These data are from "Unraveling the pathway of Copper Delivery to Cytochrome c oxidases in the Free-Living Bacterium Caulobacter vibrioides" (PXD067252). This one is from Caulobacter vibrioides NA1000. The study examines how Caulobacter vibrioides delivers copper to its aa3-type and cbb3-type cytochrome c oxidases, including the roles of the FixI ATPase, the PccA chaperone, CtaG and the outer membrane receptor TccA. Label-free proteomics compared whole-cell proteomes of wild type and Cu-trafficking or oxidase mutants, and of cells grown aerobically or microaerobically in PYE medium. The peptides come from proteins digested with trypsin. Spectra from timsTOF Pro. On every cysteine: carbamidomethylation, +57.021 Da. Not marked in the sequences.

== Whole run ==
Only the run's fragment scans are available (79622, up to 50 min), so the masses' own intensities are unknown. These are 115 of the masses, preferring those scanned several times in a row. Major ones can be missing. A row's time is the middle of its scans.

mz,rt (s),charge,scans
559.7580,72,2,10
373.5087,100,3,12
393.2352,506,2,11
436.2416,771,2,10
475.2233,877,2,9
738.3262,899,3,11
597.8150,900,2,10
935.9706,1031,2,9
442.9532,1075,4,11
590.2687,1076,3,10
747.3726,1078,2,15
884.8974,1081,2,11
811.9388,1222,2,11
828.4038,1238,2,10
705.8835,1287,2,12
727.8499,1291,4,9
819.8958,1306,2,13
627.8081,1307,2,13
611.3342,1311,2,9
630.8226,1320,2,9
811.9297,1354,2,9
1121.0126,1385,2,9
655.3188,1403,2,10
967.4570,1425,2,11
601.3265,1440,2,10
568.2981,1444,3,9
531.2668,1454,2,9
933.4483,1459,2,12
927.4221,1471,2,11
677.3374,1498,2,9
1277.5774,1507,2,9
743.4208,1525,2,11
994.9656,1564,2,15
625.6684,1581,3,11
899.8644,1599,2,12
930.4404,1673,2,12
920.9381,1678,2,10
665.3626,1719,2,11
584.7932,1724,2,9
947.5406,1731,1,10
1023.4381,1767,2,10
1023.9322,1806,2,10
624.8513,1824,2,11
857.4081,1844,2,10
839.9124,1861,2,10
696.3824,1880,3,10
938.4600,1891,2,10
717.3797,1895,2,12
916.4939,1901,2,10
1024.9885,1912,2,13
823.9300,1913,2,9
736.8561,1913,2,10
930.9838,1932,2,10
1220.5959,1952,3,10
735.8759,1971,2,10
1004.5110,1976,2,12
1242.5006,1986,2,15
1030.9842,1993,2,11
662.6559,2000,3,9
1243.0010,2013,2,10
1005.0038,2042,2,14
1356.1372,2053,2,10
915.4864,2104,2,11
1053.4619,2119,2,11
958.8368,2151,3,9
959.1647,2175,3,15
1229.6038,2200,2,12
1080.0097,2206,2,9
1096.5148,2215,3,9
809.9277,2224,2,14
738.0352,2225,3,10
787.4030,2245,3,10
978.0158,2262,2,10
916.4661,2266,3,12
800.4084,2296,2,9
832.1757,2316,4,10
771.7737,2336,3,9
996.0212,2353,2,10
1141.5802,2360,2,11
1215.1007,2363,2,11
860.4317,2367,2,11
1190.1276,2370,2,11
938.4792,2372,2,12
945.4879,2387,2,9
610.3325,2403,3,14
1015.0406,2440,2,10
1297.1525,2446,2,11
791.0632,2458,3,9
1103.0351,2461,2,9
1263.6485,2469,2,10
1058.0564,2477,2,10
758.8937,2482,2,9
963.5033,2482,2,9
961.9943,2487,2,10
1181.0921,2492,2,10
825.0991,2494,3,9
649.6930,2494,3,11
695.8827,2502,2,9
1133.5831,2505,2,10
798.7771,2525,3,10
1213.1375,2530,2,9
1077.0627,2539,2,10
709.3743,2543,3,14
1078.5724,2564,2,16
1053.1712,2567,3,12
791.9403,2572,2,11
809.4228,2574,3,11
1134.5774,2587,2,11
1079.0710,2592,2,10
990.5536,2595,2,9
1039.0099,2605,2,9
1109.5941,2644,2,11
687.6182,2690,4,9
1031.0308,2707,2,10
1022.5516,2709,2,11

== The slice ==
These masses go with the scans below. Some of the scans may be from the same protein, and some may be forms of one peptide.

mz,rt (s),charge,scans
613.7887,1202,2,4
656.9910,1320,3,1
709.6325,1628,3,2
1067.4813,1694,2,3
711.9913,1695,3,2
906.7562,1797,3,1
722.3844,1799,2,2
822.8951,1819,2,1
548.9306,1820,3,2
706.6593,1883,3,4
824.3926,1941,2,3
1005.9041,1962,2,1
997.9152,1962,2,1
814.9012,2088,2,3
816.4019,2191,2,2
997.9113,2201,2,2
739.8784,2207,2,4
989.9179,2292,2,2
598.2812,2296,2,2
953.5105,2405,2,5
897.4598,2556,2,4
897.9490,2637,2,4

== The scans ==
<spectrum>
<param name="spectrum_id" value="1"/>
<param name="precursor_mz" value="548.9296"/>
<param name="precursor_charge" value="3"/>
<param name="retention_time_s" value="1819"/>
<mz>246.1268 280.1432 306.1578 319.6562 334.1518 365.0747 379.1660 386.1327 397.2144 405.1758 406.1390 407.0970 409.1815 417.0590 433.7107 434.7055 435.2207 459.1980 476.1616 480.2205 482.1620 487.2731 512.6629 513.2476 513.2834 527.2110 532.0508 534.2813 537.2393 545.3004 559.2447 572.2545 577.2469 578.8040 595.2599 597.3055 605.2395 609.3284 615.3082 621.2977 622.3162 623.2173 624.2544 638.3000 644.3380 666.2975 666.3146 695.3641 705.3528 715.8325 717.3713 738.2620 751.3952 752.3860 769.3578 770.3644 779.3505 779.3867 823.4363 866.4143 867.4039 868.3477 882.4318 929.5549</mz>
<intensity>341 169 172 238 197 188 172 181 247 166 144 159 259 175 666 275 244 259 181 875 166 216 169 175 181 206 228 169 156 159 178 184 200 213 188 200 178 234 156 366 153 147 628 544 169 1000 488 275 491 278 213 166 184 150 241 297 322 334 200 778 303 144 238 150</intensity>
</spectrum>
Top hit: AAHEAWLPGYM(+15.99)SAPK [90%]
Fragment matches: 666.2975 = b6 | 480.2205 = b5 | 866.4143 = y8 | 433.7107 = y8++ | 779.3867 = b7 | 409.1815 = b4 | 769.3578 = y7 | 751.3952 = a7 | 280.1432 = b3

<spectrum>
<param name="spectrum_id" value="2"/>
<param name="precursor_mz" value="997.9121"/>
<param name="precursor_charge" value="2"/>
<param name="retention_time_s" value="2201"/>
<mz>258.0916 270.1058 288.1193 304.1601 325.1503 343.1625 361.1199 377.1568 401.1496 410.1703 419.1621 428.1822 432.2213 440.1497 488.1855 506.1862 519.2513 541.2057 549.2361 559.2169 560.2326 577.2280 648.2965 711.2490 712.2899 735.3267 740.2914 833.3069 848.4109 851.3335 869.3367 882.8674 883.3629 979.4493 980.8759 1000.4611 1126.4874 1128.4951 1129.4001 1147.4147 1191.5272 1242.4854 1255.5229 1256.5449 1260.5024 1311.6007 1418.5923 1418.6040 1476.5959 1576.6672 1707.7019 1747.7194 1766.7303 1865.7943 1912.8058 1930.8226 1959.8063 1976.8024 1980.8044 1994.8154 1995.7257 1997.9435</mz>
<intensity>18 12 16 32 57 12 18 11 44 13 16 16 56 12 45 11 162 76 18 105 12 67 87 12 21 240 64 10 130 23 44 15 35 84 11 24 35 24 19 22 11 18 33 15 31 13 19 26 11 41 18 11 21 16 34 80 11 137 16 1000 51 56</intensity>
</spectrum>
Top hit: ETGMSAYEM(+15.99)MLSESQER [98%]
Fragment matches: 1994.8154 = parent | 735.3267 = y6 | 519.2513 = y4 | 848.4109 = y7 | 559.2169 = b6-H2O | 648.2965 = y5 | 979.4493 = y8 | 577.2280 = b6 | 740.2914 = b7 | 432.2213 = y3 | 488.1855 = b5-H2O | 401.1496 = b4-H2O | 869.3367 = b8 | 1576.6672 = y13 | 1126.4874 = y9 | 1255.5229 = y10 | 304.1601 = y2 | 1260.5024 = b11 | 851.3335 = b8-H2O | 1147.4147 = b10 | 1418.5923 = y11 | 1129.4001 = b10-H2O | 1242.4854 = b11-H2O | 549.2361 = a6 | 1707.7019 = y14 | 419.1621 = b4 | 288.1193 = b3 | 1865.7943 = y16 | 882.8674 = y15++ | 270.1058 = b3-H2O | 440.1497 = int YEM(+15.99) | 1191.5272 = y10-CH4SO | 1747.7194 = y15-NH3 | 506.1862 = b5

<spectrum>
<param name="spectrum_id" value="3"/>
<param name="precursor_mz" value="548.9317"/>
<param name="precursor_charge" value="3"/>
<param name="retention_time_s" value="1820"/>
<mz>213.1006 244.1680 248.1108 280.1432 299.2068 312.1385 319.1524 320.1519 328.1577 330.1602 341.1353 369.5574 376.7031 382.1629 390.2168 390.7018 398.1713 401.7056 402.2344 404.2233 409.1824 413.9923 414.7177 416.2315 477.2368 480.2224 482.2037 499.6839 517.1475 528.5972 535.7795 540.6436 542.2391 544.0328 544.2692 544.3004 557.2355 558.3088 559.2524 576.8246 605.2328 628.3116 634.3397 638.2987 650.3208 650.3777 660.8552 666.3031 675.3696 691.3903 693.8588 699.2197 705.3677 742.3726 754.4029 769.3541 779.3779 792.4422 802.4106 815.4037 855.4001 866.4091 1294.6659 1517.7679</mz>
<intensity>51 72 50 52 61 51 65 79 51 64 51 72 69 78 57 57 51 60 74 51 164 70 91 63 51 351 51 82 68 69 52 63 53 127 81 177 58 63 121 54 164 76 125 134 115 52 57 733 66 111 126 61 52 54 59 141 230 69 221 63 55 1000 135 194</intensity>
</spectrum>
Same precursor as scan 1 and at about the same time. Shared peaks include scan 1's b3, b4, b5, b6, b7, y7 and y8.
Top hit: AAHEAWLPGYM(+15.99)SAPK [99%]
Fragment matches: 866.4091 = y8 | 666.3031 = b6 | 480.2224 = b5 | 779.3779 = b7 | 802.4106 = y8-CH4SO | 409.1824 = b4 | 769.3541 = y7 | 402.2344 = y4 | 244.1680 = y2 | 280.1432 = b3

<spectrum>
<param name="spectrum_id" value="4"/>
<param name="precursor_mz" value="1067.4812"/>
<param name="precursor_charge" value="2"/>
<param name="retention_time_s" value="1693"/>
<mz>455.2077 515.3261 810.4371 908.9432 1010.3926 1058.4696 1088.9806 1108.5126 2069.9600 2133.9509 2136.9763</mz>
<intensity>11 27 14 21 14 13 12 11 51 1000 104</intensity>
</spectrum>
Top hit: HVM(+15.99)ADTLEDSATGCDAGIVR [60%]
Fragment matches: 2133.9509 = parent | 515.3261 = y5 | 1058.4696 = parent-H2O++ | 455.2077 = b4

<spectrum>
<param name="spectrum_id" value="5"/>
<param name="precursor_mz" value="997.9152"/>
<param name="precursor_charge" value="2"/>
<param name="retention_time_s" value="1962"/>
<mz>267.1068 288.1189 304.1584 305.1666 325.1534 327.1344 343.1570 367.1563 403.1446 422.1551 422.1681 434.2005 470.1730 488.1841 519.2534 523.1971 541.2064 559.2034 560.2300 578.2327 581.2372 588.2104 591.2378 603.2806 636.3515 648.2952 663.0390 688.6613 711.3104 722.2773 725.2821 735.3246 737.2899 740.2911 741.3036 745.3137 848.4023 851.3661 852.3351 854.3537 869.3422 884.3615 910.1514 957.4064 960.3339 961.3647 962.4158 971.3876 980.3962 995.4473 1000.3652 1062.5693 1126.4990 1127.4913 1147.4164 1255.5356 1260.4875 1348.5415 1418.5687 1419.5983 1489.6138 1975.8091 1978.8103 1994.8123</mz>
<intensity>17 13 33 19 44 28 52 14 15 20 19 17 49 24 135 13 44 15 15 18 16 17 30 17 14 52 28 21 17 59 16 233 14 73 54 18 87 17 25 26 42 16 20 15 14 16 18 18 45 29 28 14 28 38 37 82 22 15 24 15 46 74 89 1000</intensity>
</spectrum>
The same precursor as scan 2, but 4 min earlier. A modification may sit on another residue here, which would move the fragments between the two sites. The peaks in common include that scan's y2, y4, y5, y6, y7, y9, y10 and y11.
Top hit: ETGMSAYEMM(+15.99)LSESQER [95%]
Fragment matches: 1994.8123 = parent | 735.3246 = y6 | 519.2534 = y4 | 848.4023 = y7 | 1255.5356 = y10 | 740.2911 = b7 | 722.2773 = b7-H2O | 648.2952 = y5 | 1489.6138 = y12 | 869.3422 = b8 | 1147.4164 = b10 | 304.1584 = y2 | 995.4473 = y8 | 1000.3652 = b9 | 1126.4990 = y9 | 854.3537 = y14++ | 488.1841 = b5-H2O | 1418.5687 = y11 | 1260.4875 = b11 | 745.3137 = y12++ | 288.1189 = b3

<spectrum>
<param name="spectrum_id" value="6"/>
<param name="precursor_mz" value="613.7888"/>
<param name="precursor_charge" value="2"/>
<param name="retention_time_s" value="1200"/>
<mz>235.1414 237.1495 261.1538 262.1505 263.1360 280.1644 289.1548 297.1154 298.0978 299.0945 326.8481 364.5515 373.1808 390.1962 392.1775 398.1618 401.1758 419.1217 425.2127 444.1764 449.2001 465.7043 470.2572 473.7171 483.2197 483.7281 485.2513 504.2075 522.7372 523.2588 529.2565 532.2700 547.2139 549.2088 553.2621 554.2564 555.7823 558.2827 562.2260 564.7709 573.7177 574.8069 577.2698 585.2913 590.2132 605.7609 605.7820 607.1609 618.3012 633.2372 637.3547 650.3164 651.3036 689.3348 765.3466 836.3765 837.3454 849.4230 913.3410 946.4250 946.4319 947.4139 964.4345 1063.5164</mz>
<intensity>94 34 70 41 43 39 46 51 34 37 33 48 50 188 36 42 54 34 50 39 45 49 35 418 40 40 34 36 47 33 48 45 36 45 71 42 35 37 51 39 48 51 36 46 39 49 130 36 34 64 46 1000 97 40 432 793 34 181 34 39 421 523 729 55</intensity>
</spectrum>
Top hit: YVQADPYEGGK [99%]
Fragment matches: 650.3164 = y6 | 836.3765 = y8 | 964.4345 = y9 | 947.4139 = y9-NH3 | 765.3466 = y7 | 473.7171 = y9-H2O++ | 390.1962 = y4 | 235.1414 = a2 | 553.2621 = y5 | 261.1538 = y3 | 1063.5164 = y10 | 373.1808 = b3-H2O | 263.1360 = b2 | 946.4250 = y9-H2O | 504.2075 = int PYEGG | 577.2698 = b5 | 523.2588 = y10-H2O++

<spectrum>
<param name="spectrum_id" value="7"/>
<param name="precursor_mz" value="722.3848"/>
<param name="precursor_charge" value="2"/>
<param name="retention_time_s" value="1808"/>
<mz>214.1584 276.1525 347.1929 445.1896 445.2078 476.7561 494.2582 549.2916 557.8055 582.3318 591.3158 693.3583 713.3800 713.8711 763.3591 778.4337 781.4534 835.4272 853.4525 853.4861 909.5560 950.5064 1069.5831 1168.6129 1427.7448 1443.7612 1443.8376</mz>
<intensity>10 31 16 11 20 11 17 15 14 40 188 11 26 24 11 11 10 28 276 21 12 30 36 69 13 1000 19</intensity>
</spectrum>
Top hit: RPTVQVGDPFAEK [99%]
Fragment matches: 1443.7612 = parent | 853.4525 = b8 | 591.3158 = y5 | 1168.6129 = b11 | 582.3318 = b5 | 276.1525 = y2 | 950.5064 = b9 | 713.3800 = parent-H2O++ | 713.8711 = parent-NH3++ | 445.2078 = int PFAE | 494.2582 = y4 | 347.1929 = y3 | 549.2916 = b10++ | 763.3591 = y7

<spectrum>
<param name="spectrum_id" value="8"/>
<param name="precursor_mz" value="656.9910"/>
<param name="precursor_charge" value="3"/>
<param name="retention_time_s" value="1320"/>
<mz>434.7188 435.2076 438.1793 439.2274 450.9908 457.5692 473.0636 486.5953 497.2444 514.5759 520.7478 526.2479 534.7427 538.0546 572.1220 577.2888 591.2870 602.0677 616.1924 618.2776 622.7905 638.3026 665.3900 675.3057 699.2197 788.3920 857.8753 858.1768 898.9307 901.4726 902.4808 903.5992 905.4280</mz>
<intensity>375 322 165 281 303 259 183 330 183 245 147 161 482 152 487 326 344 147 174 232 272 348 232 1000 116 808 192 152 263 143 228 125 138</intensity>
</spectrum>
Top hit: ATSQTHAHAYLLGEDQAR [90%]
Fragment matches: 675.3057 = y6 | 788.3920 = y7 | 534.7427 = b10++ | 591.2870 = b11++ | 898.9307 = y16++ | 618.2776 = y5 | 901.4726 = y8 | 905.4280 = b9

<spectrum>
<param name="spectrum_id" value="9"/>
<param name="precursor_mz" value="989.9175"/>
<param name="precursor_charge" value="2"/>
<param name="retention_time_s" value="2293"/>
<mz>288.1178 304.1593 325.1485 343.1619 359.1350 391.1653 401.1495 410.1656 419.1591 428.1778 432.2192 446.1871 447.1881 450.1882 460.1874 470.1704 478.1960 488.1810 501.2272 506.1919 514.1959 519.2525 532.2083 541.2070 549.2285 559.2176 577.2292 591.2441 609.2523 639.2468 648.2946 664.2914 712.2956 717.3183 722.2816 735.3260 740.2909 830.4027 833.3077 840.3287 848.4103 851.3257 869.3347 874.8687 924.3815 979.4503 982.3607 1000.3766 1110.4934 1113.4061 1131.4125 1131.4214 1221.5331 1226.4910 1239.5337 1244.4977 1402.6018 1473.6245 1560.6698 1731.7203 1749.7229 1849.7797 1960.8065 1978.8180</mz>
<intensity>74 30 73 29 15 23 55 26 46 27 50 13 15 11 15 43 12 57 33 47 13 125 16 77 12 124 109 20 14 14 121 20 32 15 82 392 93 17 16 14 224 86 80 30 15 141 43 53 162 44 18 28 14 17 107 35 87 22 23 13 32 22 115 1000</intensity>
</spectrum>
Against scan 2, the neutral mass is about 15.99 Da lighter. The peaks in common include that scan's b8, y2, y3, y4, y5, y6, y7 and y8. Shifted by that mass: scan 2's b10 to 1131.4125, b11 to 1244.4977, y9 to 1110.4934, y10 to 1239.5337, y11 to 1402.6018.
Top hit: ETGMSAYEMMLSESQER [99%]
Fragment matches: 1978.8180 = parent | 735.3260 = y6 | 848.4103 = y7 | 1110.4934 = y9 | 979.4503 = y8 | 519.2525 = y4 | 559.2176 = b6-H2O | 648.2946 = y5 | 577.2292 = b6 | 1239.5337 = y10 | 740.2909 = b7 | 1402.6018 = y11 | 851.3257 = b8-H2O | 722.2816 = b7-H2O | 869.3347 = b8 | 288.1178 = b3 | 488.1810 = b5-H2O | 401.1495 = b4-H2O | 1000.3766 = b9 | 432.2192 = y3 | 506.1919 = b5 | 419.1591 = b4 | 1113.4061 = b10-H2O | 982.3607 = b9-H2O | 1244.4977 = b11 | 712.2956 = a7 | 304.1593 = y2 | 874.8687 = y15++ | 391.1653 = a4 | 1560.6698 = y13 | 1849.7797 = y16 | 1473.6245 = y12 | 1131.4125 = b10 | 1226.4910 = b11-H2O | 830.4027 = y7-H2O | 717.3183 = y6-H2O | 1221.5331 = y10-H2O | 478.1960 = a5

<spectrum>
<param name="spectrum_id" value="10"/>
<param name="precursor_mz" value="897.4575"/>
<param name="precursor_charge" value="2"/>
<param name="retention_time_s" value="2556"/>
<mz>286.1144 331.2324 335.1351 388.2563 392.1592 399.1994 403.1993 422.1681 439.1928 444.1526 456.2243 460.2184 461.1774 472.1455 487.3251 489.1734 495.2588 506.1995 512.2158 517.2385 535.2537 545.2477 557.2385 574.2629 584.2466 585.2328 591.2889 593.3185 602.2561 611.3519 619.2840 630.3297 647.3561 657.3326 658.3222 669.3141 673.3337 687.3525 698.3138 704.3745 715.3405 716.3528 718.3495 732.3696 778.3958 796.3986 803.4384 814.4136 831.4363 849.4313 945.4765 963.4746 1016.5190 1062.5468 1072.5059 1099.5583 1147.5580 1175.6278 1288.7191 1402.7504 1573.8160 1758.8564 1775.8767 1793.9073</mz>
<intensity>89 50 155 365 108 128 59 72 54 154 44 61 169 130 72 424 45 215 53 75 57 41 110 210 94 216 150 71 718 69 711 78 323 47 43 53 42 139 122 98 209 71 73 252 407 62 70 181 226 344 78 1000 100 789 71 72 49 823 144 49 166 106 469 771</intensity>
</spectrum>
Top hit: GYNGNILVNAMCVGLAK [99%]
Fragment matches: 963.4746 = y9 | 1175.6278 = y11 | 1062.5468 = y10 | 1793.9073 = parent | 602.2561 = b6-NH3 | 619.2840 = b6 | 489.1734 = b5-NH3 | 778.3958 = y7 | 388.2563 = y4 | 849.4313 = y8 | 647.3561 = y6 | 732.3696 = b7 | 831.4363 = b8 | 506.1995 = b5 | 715.3405 = b7-NH3 | 814.4136 = b8-NH3 | 1573.8160 = y15 | 335.1351 = b3 | 591.2889 = a6 | 1288.7191 = y12 | 399.1994 = int NGNI | 392.1592 = b4 | 1016.5190 = b10 | 704.3745 = a7 | 286.1144 = int NGN | 630.3297 = y6-NH3 | 945.4765 = b9 | 487.3251 = y5 | 803.4384 = a8 | 331.2324 = y3 | 1147.5580 = b11 | 1402.7504 = y13

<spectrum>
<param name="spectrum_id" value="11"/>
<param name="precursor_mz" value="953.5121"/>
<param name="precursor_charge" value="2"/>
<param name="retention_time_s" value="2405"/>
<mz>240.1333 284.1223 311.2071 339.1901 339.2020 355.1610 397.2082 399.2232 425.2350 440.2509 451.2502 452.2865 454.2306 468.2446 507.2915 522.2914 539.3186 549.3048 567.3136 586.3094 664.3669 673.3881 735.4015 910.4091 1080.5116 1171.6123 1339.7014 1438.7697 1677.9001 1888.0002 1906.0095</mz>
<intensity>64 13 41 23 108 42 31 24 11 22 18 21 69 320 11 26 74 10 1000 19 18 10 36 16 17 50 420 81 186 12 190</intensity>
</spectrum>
Top hit: LDPAAVPAPTNWNEAVLK [90%]
Fragment matches: 567.3136 = b6 | 1339.7014 = y12 | 468.2446 = b5 | 1906.0095 = parent | 1677.9001 = y16 | 339.2020 = int PAAV | 1438.7697 = y13 | 539.3186 = a6 | 240.1333 = int PAA | 1171.6123 = y10 | 355.1610 = int DPAA | 735.4015 = b8 | 397.2082 = b4 | 440.2509 = a5 | 586.3094 = y10++ | 664.3669 = b7 | 284.1223 = int DPA | 507.2915 = int PAAVPA | 549.3048 = b6-H2O | 673.3881 = y6

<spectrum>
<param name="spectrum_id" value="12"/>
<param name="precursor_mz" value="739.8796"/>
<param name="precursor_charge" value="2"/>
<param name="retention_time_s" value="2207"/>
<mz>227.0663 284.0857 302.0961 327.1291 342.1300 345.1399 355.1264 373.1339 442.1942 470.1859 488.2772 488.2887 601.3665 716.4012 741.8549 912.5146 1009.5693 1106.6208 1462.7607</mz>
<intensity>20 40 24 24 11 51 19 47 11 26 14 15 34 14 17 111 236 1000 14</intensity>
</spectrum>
Top hit: EDGAPPPVDLALER [99%]
Fragment matches: 1106.6208 = y10 | 1009.5693 = y9 | 912.5146 = y8 | 345.1399 = a4 | 373.1339 = b4 | 284.0857 = b3-H2O | 601.3665 = y5 | 470.1859 = b5 | 302.0961 = b3 | 227.0663 = b2-H2O | 355.1264 = b4-H2O | 488.2772 = y4 | 716.4012 = y6 | 442.1942 = a5

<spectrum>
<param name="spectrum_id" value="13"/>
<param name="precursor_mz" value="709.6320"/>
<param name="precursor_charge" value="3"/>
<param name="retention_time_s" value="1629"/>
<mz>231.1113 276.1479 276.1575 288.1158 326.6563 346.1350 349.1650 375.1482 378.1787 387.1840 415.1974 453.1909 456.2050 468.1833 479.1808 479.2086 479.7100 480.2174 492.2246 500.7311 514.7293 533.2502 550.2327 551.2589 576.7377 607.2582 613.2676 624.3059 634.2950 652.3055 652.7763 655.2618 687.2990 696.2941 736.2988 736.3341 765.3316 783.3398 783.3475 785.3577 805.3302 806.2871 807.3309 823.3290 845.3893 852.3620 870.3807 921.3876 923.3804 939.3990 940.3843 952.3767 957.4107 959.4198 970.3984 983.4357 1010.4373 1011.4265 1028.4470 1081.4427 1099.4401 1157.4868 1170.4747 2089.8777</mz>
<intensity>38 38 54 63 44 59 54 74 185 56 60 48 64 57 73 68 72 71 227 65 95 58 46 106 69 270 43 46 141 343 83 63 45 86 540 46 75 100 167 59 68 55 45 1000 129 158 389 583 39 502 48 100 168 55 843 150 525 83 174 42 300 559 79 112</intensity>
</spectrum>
Top hit: DGIHGATMSSAEFSEDSEEK [99%]
Fragment matches: 823.3290 = y7 | 970.3984 = y8 | 921.3876 = y17++ | 1157.4868 = b12 | 736.2988 = y6 | 1010.4373 = b11-H2O | 939.3990 = b10-H2O | 870.3807 = b9 | 652.3055 = b7 | 1099.4401 = y9 | 607.2582 = y5 | 492.2246 = y4 | 1028.4470 = b11 | 957.4107 = b10 | 783.3475 = b8 | 852.3620 = b9-H2O | 634.2950 = b7-H2O | 551.2589 = b6 | 952.3767 = y8-H2O | 514.7293 = b11++ | 696.2941 = b14++ | 652.7763 = b13++ | 1170.4747 = y10 | 765.3316 = b8-H2O | 375.1482 = int SSAE | 479.1808 = int FSED | 479.7100 = b10++ iso1 | 480.2174 = b5 | 576.7377 = y10-H2O++ | 805.3302 = y7-H2O | 479.2086 = b10++ | 533.2502 = b6-H2O | 387.1840 = y3-H2O | 276.1575 = y2 | 624.3059 = a7 | 550.2327 = y9++ | 687.2990 = b14-H2O++ | 326.6563 = b7++ | 1081.4427 = y9-H2O

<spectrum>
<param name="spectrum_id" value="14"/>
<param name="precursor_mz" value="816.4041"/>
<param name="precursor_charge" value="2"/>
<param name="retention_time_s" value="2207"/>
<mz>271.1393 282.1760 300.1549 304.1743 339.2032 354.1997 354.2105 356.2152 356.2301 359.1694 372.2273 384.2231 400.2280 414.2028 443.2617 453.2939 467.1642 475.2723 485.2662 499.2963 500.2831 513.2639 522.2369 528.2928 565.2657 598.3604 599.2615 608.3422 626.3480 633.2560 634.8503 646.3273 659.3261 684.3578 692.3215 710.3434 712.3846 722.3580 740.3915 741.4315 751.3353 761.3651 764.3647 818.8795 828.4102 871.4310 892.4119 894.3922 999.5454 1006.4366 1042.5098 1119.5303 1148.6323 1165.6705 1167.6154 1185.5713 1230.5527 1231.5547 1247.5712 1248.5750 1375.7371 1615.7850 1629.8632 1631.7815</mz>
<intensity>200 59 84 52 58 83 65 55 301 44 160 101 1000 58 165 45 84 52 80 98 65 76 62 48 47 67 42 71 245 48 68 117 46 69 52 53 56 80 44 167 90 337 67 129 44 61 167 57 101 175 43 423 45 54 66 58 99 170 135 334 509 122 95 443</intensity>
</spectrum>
Top hit: GGVGIELNMDM(+15.99)VPQR [90%]
Fragment matches: 400.2280 = y3 | 1631.7815 = parent | 1119.5303 = y9 | 761.3651 = y6 | 1248.5750 = y10 | 356.2301 = a5 | 626.3480 = b7 | 271.1393 = b4 | 1006.4366 = y8 | 1231.5547 = y10-NH3 | 892.4119 = y7 | 646.3273 = y5 | 384.2231 = b5 | 1230.5527 = y10-H2O | 499.2963 = y4 | 300.1549 = int GIE | 513.2639 = b6 | 608.3422 = b7-H2O | 871.4310 = b9 | 356.2152 = int IEL | 740.3915 = b8

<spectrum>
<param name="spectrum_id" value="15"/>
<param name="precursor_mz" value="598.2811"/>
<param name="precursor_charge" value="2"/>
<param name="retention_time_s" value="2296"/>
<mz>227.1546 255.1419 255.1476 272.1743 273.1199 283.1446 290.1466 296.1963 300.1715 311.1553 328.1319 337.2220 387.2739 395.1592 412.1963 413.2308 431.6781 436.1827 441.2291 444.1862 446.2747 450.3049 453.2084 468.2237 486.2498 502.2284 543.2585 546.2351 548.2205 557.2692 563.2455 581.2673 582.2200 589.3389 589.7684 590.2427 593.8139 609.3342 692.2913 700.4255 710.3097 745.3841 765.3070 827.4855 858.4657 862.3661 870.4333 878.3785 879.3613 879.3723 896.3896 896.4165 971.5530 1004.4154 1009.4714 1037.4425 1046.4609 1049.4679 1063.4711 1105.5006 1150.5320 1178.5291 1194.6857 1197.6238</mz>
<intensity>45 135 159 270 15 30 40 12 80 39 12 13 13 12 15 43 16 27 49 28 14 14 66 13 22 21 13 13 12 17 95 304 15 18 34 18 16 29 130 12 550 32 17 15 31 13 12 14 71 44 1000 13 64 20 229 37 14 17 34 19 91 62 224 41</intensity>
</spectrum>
Top hit: WLWEQYDR [99%]
Fragment matches: 896.3896 = y6 | 710.3097 = y5 | 581.2673 = y4 | 272.1743 = a2 | 1009.4714 = y7 | 300.1715 = b2 | 879.3613 = y6-NH3 | 453.2084 = y3 | 290.1466 = y2 | 589.7684 = parent-NH3++ | 444.1862 = int WEQ | 436.1827 = y3-NH3 | 486.2498 = b3 | 1004.4154 = b7-NH3 | 557.2692 = int LWEQ | 273.1199 = y2-NH3 | 878.3785 = y6-H2O

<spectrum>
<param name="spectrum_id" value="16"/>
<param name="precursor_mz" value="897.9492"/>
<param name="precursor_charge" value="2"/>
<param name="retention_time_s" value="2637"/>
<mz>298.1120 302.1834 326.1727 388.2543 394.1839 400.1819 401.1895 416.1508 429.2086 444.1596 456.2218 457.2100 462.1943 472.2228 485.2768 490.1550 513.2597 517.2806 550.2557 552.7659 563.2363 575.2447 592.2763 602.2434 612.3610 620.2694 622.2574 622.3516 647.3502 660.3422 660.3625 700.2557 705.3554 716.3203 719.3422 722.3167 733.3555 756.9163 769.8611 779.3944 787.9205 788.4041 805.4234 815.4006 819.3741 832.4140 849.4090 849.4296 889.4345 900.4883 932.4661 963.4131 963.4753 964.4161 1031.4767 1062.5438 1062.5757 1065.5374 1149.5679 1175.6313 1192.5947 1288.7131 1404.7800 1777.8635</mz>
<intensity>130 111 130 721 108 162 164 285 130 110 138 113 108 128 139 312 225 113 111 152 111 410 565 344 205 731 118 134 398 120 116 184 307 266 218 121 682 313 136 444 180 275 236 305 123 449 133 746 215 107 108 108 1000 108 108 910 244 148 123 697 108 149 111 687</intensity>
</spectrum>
Relative to scan 10, the neutral mass is about 0.98 Da heavier. Recurring here: scan 10's y4, y6, y8, y9, y10, y11 and y12. Shifted by that mass: that scan's b6 to 620.2694, b7 to 733.3555, b8 to 832.4140.
Top hit: GYN(+0.98)GNILVNAMCVGLAK [90%]; GYNGN(+0.98)ILVNAMCVGLAK [5%]
Too few site-determining ions to place the modification firmly.
Fragment matches, assuming the first: 963.4753 = y9 | 1062.5438 = y10 | 849.4296 = y8 | 620.2694 = b6 | 388.2543 = y4 | 1175.6313 = y11 | 733.3555 = b7 | 592.2763 = a6 | 832.4140 = b8 | 779.3944 = y15-NH3++ | 647.3502 = y6 | 490.1550 = b5-NH3 | 705.3554 = a7 | 815.4006 = b8-NH3 | 716.3203 = b7-NH3 | 889.4345 = parent-NH3++ | 787.9205 = y15++ | 400.1819 = int N(+0.98)GNI | 1288.7131 = y12

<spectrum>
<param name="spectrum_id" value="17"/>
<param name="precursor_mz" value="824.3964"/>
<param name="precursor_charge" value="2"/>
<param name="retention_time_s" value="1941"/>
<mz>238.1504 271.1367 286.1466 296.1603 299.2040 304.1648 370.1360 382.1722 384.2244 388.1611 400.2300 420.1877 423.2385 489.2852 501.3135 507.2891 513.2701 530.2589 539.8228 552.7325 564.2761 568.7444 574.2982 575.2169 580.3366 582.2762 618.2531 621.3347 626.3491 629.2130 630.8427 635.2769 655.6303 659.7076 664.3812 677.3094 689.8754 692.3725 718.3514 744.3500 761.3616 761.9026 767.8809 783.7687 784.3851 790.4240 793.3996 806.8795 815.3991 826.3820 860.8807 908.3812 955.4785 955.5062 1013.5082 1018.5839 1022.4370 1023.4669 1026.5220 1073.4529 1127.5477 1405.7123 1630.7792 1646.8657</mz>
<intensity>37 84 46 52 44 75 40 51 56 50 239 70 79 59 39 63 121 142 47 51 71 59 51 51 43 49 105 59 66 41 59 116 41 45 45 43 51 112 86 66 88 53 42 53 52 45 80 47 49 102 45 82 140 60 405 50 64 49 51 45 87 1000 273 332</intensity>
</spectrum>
Against scan 14, the neutral mass is about 15.98 Da heavier. The peaks in common include scan 14's b4, b5, b6, b7, y3 and y6. Shifted by that mass: that scan's y8 to 1022.4370.
Top hit: GGVGIELNM(+15.99)DM(+15.99)VPQR [90%]
Fragment matches: 400.2300 = y3 | 513.2701 = b6 | 761.3616 = y6 | 271.1367 = b4 | 626.3491 = b7 | 1022.4370 = y8 | 384.2244 = b5 | 815.3991 = parent-H2O++ | 286.1466 = y2-NH3
Likely interfering peptide: AGLPPANAPNLTPEER [z=2] - 507.2891 = b6 | 530.2589 = y4 | 621.3347 = b7 | 692.3725 = b8 | 955.4785 = y8 | 1026.5220 = y9 | 1405.7123 = y13

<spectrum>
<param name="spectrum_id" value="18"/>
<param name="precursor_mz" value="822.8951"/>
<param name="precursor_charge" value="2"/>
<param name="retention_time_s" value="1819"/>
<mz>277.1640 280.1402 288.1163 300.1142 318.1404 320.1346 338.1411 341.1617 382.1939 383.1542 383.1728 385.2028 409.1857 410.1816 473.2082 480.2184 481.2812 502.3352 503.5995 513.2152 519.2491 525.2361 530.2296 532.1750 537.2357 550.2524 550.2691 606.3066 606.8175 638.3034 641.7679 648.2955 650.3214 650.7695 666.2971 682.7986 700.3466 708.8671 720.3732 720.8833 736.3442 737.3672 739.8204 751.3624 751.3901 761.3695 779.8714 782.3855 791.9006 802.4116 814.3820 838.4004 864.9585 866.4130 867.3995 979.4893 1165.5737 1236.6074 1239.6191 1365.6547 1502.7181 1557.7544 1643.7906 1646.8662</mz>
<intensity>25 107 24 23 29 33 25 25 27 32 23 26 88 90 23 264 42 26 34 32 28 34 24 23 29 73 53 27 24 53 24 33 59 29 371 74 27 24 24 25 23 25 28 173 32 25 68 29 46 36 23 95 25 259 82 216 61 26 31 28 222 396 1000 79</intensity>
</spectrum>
Same neutral mass as scan 3, at another charge and at about the same time. Recurring here: scan 3's b3, b4, b5, b6 and y8.
Top hit: AAHEAWLPGYM(+15.99)SAPK [90%]
Fragment matches: 666.2971 = b6 | 480.2184 = b5 | 866.4130 = y8 | 1502.7181 = y13 | 979.4893 = y9 | 280.1402 = b3 | 409.1857 = b4 | 1165.5737 = y10 | 638.3034 = a6 | 802.4116 = y8-CH4SO | 648.2955 = b6-H2O | 1365.6547 = y12 | 385.2028 = y4-NH3 | 1236.6074 = y11 | 761.3695 = b7-H2O | 814.3820 = parent-NH3++

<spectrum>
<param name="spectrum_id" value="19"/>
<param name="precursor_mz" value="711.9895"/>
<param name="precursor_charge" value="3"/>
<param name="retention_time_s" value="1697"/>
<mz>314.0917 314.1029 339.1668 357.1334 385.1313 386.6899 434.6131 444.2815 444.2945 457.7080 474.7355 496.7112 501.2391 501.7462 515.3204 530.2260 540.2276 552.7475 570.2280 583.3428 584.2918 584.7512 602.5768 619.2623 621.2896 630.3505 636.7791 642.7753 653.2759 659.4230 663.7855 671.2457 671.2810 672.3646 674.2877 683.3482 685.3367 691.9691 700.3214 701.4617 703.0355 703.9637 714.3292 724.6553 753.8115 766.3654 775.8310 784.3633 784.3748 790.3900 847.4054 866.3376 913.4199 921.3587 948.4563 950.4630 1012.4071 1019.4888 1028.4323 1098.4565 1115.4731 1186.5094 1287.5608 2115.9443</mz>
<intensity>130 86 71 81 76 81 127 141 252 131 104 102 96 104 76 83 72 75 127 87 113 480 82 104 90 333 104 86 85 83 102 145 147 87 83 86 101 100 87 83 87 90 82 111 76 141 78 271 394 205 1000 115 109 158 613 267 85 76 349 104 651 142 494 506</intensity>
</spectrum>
Top hit: HVM(+15.99)ADTLEDSATGCDAGIVR [99%]
Fragment matches: 847.4054 = y8 | 1115.4731 = b10 | 948.4563 = y9 | 1287.5608 = b12 | 584.7512 = b11-H2O++ | 1028.4323 = b9 | 630.3505 = y6 | 784.3633 = b7 | 444.2945 = y4 | 790.3900 = y7 | 671.2810 = b6 | 1186.5094 = b11 | 766.3654 = b7-H2O | 570.2280 = b5 | 913.4199 = b8 | 474.7355 = y9++ | 501.7462 = y10-NH3++ | 663.7855 = b13-H2O++ | 501.2391 = y10-H2O++ | 653.2759 = b6-H2O | 386.6899 = y7-H2O++ | 515.3204 = y5 | 1019.4888 = y10

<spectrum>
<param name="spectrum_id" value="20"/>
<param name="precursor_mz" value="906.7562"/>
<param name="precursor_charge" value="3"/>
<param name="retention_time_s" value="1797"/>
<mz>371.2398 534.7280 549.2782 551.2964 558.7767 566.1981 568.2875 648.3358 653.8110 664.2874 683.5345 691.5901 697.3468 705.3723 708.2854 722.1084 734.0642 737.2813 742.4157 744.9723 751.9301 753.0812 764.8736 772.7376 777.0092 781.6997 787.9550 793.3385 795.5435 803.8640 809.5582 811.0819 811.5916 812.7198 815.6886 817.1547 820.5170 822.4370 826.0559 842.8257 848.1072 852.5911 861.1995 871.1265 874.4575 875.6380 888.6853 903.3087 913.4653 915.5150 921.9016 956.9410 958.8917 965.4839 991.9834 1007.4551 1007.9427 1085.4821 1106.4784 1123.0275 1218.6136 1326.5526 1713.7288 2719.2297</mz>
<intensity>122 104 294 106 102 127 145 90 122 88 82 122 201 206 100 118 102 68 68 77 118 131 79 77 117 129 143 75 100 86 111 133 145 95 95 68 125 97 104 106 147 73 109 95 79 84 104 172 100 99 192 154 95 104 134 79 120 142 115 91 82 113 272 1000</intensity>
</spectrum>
Top hit: MESHNHPSYIEPYQGAATGVGGIM(+15.99)R [90%]
Fragment matches: 549.2782 = y5 | 1713.7288 = b14 | 705.3723 = y7 | 697.3468 = y14++ | 1085.4821 = b20++ | 991.9834 = y19++ | 371.2398 = y3-CH4SO | 558.7767 = y12-NH3++ | 793.3385 = b13++ | 742.4157 = y8-CH4SO

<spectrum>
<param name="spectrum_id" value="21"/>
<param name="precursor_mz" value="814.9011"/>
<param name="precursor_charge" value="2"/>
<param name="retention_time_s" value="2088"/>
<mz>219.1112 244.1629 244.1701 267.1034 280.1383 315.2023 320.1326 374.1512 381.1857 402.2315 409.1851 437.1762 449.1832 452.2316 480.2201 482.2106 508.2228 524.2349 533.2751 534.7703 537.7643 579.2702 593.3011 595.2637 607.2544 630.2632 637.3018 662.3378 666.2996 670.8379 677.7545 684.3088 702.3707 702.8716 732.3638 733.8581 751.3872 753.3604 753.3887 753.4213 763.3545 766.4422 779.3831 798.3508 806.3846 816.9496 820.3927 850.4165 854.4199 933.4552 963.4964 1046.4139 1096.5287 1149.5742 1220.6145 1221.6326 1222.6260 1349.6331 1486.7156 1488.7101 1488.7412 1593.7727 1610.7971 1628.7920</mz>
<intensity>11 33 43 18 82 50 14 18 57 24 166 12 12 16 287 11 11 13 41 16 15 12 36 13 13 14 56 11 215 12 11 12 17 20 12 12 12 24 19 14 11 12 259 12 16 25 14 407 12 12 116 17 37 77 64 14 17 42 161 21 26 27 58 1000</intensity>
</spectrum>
Against scan 1, this peptide measures about 15.98 Da lighter. Shared peaks include scan 1's b3, b4, b5, b6 and b7. Shifted by that mass: scan 1's y7 to 753.3604, y8 to 850.4165.
Top hit: AAHEAWLPGYMSAPK [99%]
Fragment matches: 1628.7920 = parent | 850.4165 = y8 | 480.2201 = b5 | 779.3831 = b7 | 666.2996 = b6 | 409.1851 = b4 | 1486.7156 = y13 | 963.4964 = y9 | 280.1383 = b3 | 1149.5742 = y10 | 1220.6145 = y11 | 381.1857 = b7-H2O++ | 315.2023 = y3 | 533.2751 = y5 | 1096.5287 = b10 | 244.1629 = y2 | 402.2315 = y4 | 753.3604 = y7 | 806.3846 = parent-NH3++ | 607.2544 = int PGYMSA | 751.3872 = a7 | 933.4552 = b9 | 449.1832 = int PGYM | 684.3088 = b13-H2O++

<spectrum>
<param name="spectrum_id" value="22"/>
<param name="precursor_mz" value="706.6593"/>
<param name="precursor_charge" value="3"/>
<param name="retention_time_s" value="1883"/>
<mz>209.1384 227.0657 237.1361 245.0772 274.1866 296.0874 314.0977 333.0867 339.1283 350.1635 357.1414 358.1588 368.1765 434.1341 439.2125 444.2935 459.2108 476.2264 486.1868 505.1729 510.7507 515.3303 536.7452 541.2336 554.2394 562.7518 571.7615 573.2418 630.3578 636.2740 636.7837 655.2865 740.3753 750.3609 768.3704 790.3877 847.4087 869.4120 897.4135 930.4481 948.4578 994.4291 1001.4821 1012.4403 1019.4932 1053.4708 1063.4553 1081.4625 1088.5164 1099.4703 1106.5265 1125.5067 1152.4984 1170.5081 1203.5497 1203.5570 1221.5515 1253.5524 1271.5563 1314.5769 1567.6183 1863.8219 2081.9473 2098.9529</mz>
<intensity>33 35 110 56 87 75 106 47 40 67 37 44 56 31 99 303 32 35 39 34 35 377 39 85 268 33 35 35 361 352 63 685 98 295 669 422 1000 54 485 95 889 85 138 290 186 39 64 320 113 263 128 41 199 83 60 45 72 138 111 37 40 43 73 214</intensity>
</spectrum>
Relative to scan 19, this peptide measures about 15.99 Da lighter. The peaks in common include that scan's y4, y5, y6, y7, y8, y9 and y10. Shifted by that mass: scan 19's b5 to 554.2394, b6 to 655.2865, b7 to 768.3704, b8 to 897.4135, b9 to 1012.4403.
Top hit: HVMADTLEDSATGCDAGIVR [99%]
Fragment matches: 847.4087 = y8 | 948.4578 = y9 | 655.2865 = b6 | 768.3704 = b7 | 897.4135 = b8 | 790.3877 = y7 | 515.3303 = y5 | 630.3578 = y6 | 1081.4625 = b10-H2O | 444.2935 = y4 | 750.3609 = b7-H2O | 1012.4403 = b9 | 554.2394 = b5 | 1099.4703 = b10 | 1152.4984 = b11-H2O | 1019.4932 = y10 | 1001.4821 = y10-H2O | 1253.5524 = b12-H2O | 1106.5265 = y11 | 1088.5164 = y11-H2O | 1271.5563 = b12 | 237.1361 = b2 | 439.2125 = b4 | 740.3753 = a7 | 930.4481 = y9-H2O | 274.1866 = y2 | 994.4291 = b9-H2O | 541.2336 = b10-H2O++ | 1170.5081 = b11 | 1221.5515 = y12 | 350.1635 = b3-H2O | 1203.5497 = y12-H2O | 245.0772 = int ED | 368.1765 = b3 | 333.0867 = int GCD | 358.1588 = int LED | 1863.8219 = y18-H2O | 227.0657 = int ED-H2O | 209.1384 = a2 | 459.2108 = int DTLE | 434.1341 = int TGCD

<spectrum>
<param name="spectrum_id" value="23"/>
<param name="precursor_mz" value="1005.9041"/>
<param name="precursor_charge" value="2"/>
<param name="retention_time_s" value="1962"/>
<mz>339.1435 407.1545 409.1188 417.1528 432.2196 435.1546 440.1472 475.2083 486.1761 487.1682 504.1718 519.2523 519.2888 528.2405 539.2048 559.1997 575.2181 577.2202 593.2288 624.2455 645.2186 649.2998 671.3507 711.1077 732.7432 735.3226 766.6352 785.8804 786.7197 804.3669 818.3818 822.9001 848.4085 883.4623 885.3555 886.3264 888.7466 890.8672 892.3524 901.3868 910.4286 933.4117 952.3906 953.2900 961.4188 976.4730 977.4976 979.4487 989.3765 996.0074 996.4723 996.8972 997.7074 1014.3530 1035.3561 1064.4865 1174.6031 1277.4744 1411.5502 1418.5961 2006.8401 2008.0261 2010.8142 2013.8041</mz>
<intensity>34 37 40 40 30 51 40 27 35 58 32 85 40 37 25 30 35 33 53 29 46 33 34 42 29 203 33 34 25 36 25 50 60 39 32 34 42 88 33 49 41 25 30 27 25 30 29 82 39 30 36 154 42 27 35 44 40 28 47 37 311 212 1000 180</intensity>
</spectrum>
Relative to scan 5, this peptide measures about 15.98 Da heavier. Recurring here: that scan's y4, y6, y7 and y11.
Top hit: ETGM(+15.99)SAYEM(+15.99)MLSESQER [99%]
Fragment matches: 2010.8142 = parent | 735.3226 = y6 | 996.8972 = parent-H2O++ | 890.8672 = y15++ | 519.2523 = y4 | 979.4487 = y8 | 848.4085 = y7 | 593.2288 = b6 | 435.1546 = b4 | 440.1472 = int YEM(+15.99) | 1418.5961 = y11 | 575.2181 = b6-H2O | 504.1718 = b5-H2O | 432.2196 = y3 | 1014.3530 = b9-H2O

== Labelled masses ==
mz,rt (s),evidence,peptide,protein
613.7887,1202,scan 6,YVQADPYEGGK,purL
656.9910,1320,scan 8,ATSQTHAHAYLLGEDQAR,purL
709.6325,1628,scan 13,DGIHGATMSSAEFSEDSEEK,purL
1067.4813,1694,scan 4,HVM(+15.99)ADTLEDSATGCDAGIVR (uncertain),"purL, if the peptide is right"
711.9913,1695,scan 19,HVM(+15.99)ADTLEDSATGCDAGIVR,purL
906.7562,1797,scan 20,MESHNHPSYIEPYQGAATGVGGIM(+15.99)R,purL
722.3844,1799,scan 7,RPTVQVGDPFAEK,purL
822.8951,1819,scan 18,AAHEAWLPGYM(+15.99)SAPK,purL
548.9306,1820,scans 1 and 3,AAHEAWLPGYM(+15.99)SAPK,purL
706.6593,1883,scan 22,HVMADTLEDSATGCDAGIVR,purL
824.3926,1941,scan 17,GGVGIELNM(+15.99)DM(+15.99)VPQR,purL
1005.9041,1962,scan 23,ETGM(+15.99)SAYEM(+15.99)MLSESQER,purL
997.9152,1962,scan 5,ETGMSAYEMM(+15.99)LSESQER,purL
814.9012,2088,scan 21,AAHEAWLPGYMSAPK,purL
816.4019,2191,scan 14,GGVGIELNMDM(+15.99)VPQR,purL
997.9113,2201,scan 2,ETGMSAYEM(+15.99)MLSESQER,purL
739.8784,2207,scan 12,EDGAPPPVDLALER,purL
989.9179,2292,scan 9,ETGMSAYEMMLSESQER,purL
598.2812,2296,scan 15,WLWEQYDR,purL
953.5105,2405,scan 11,LDPAAVPAPTNWNEAVLK,purL
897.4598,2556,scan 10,GYNGNILVNAMCVGLAK,purL
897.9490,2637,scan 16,GYN(+0.98)GNILVNAMCVGLAK (site uncertain),purL

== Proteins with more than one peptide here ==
- Scans 1, 2, 3, 5, 6, 7, 8, 9, 10, 11, 12, 13, 14, 15, 16, 17, 18, 19, 20, 21, 22 and 23: 13 peptides of Phosphoribosylformylglycinamidine synthase subunit PurL (purL, Q9A5F0). These scans cover residues 95-119, 177-193, 219-251, 288-319, 392-409, 421-448, 466-476, 601-614, 659-676 and 724-738 of its 739 residues. Scan 4 may belong here too.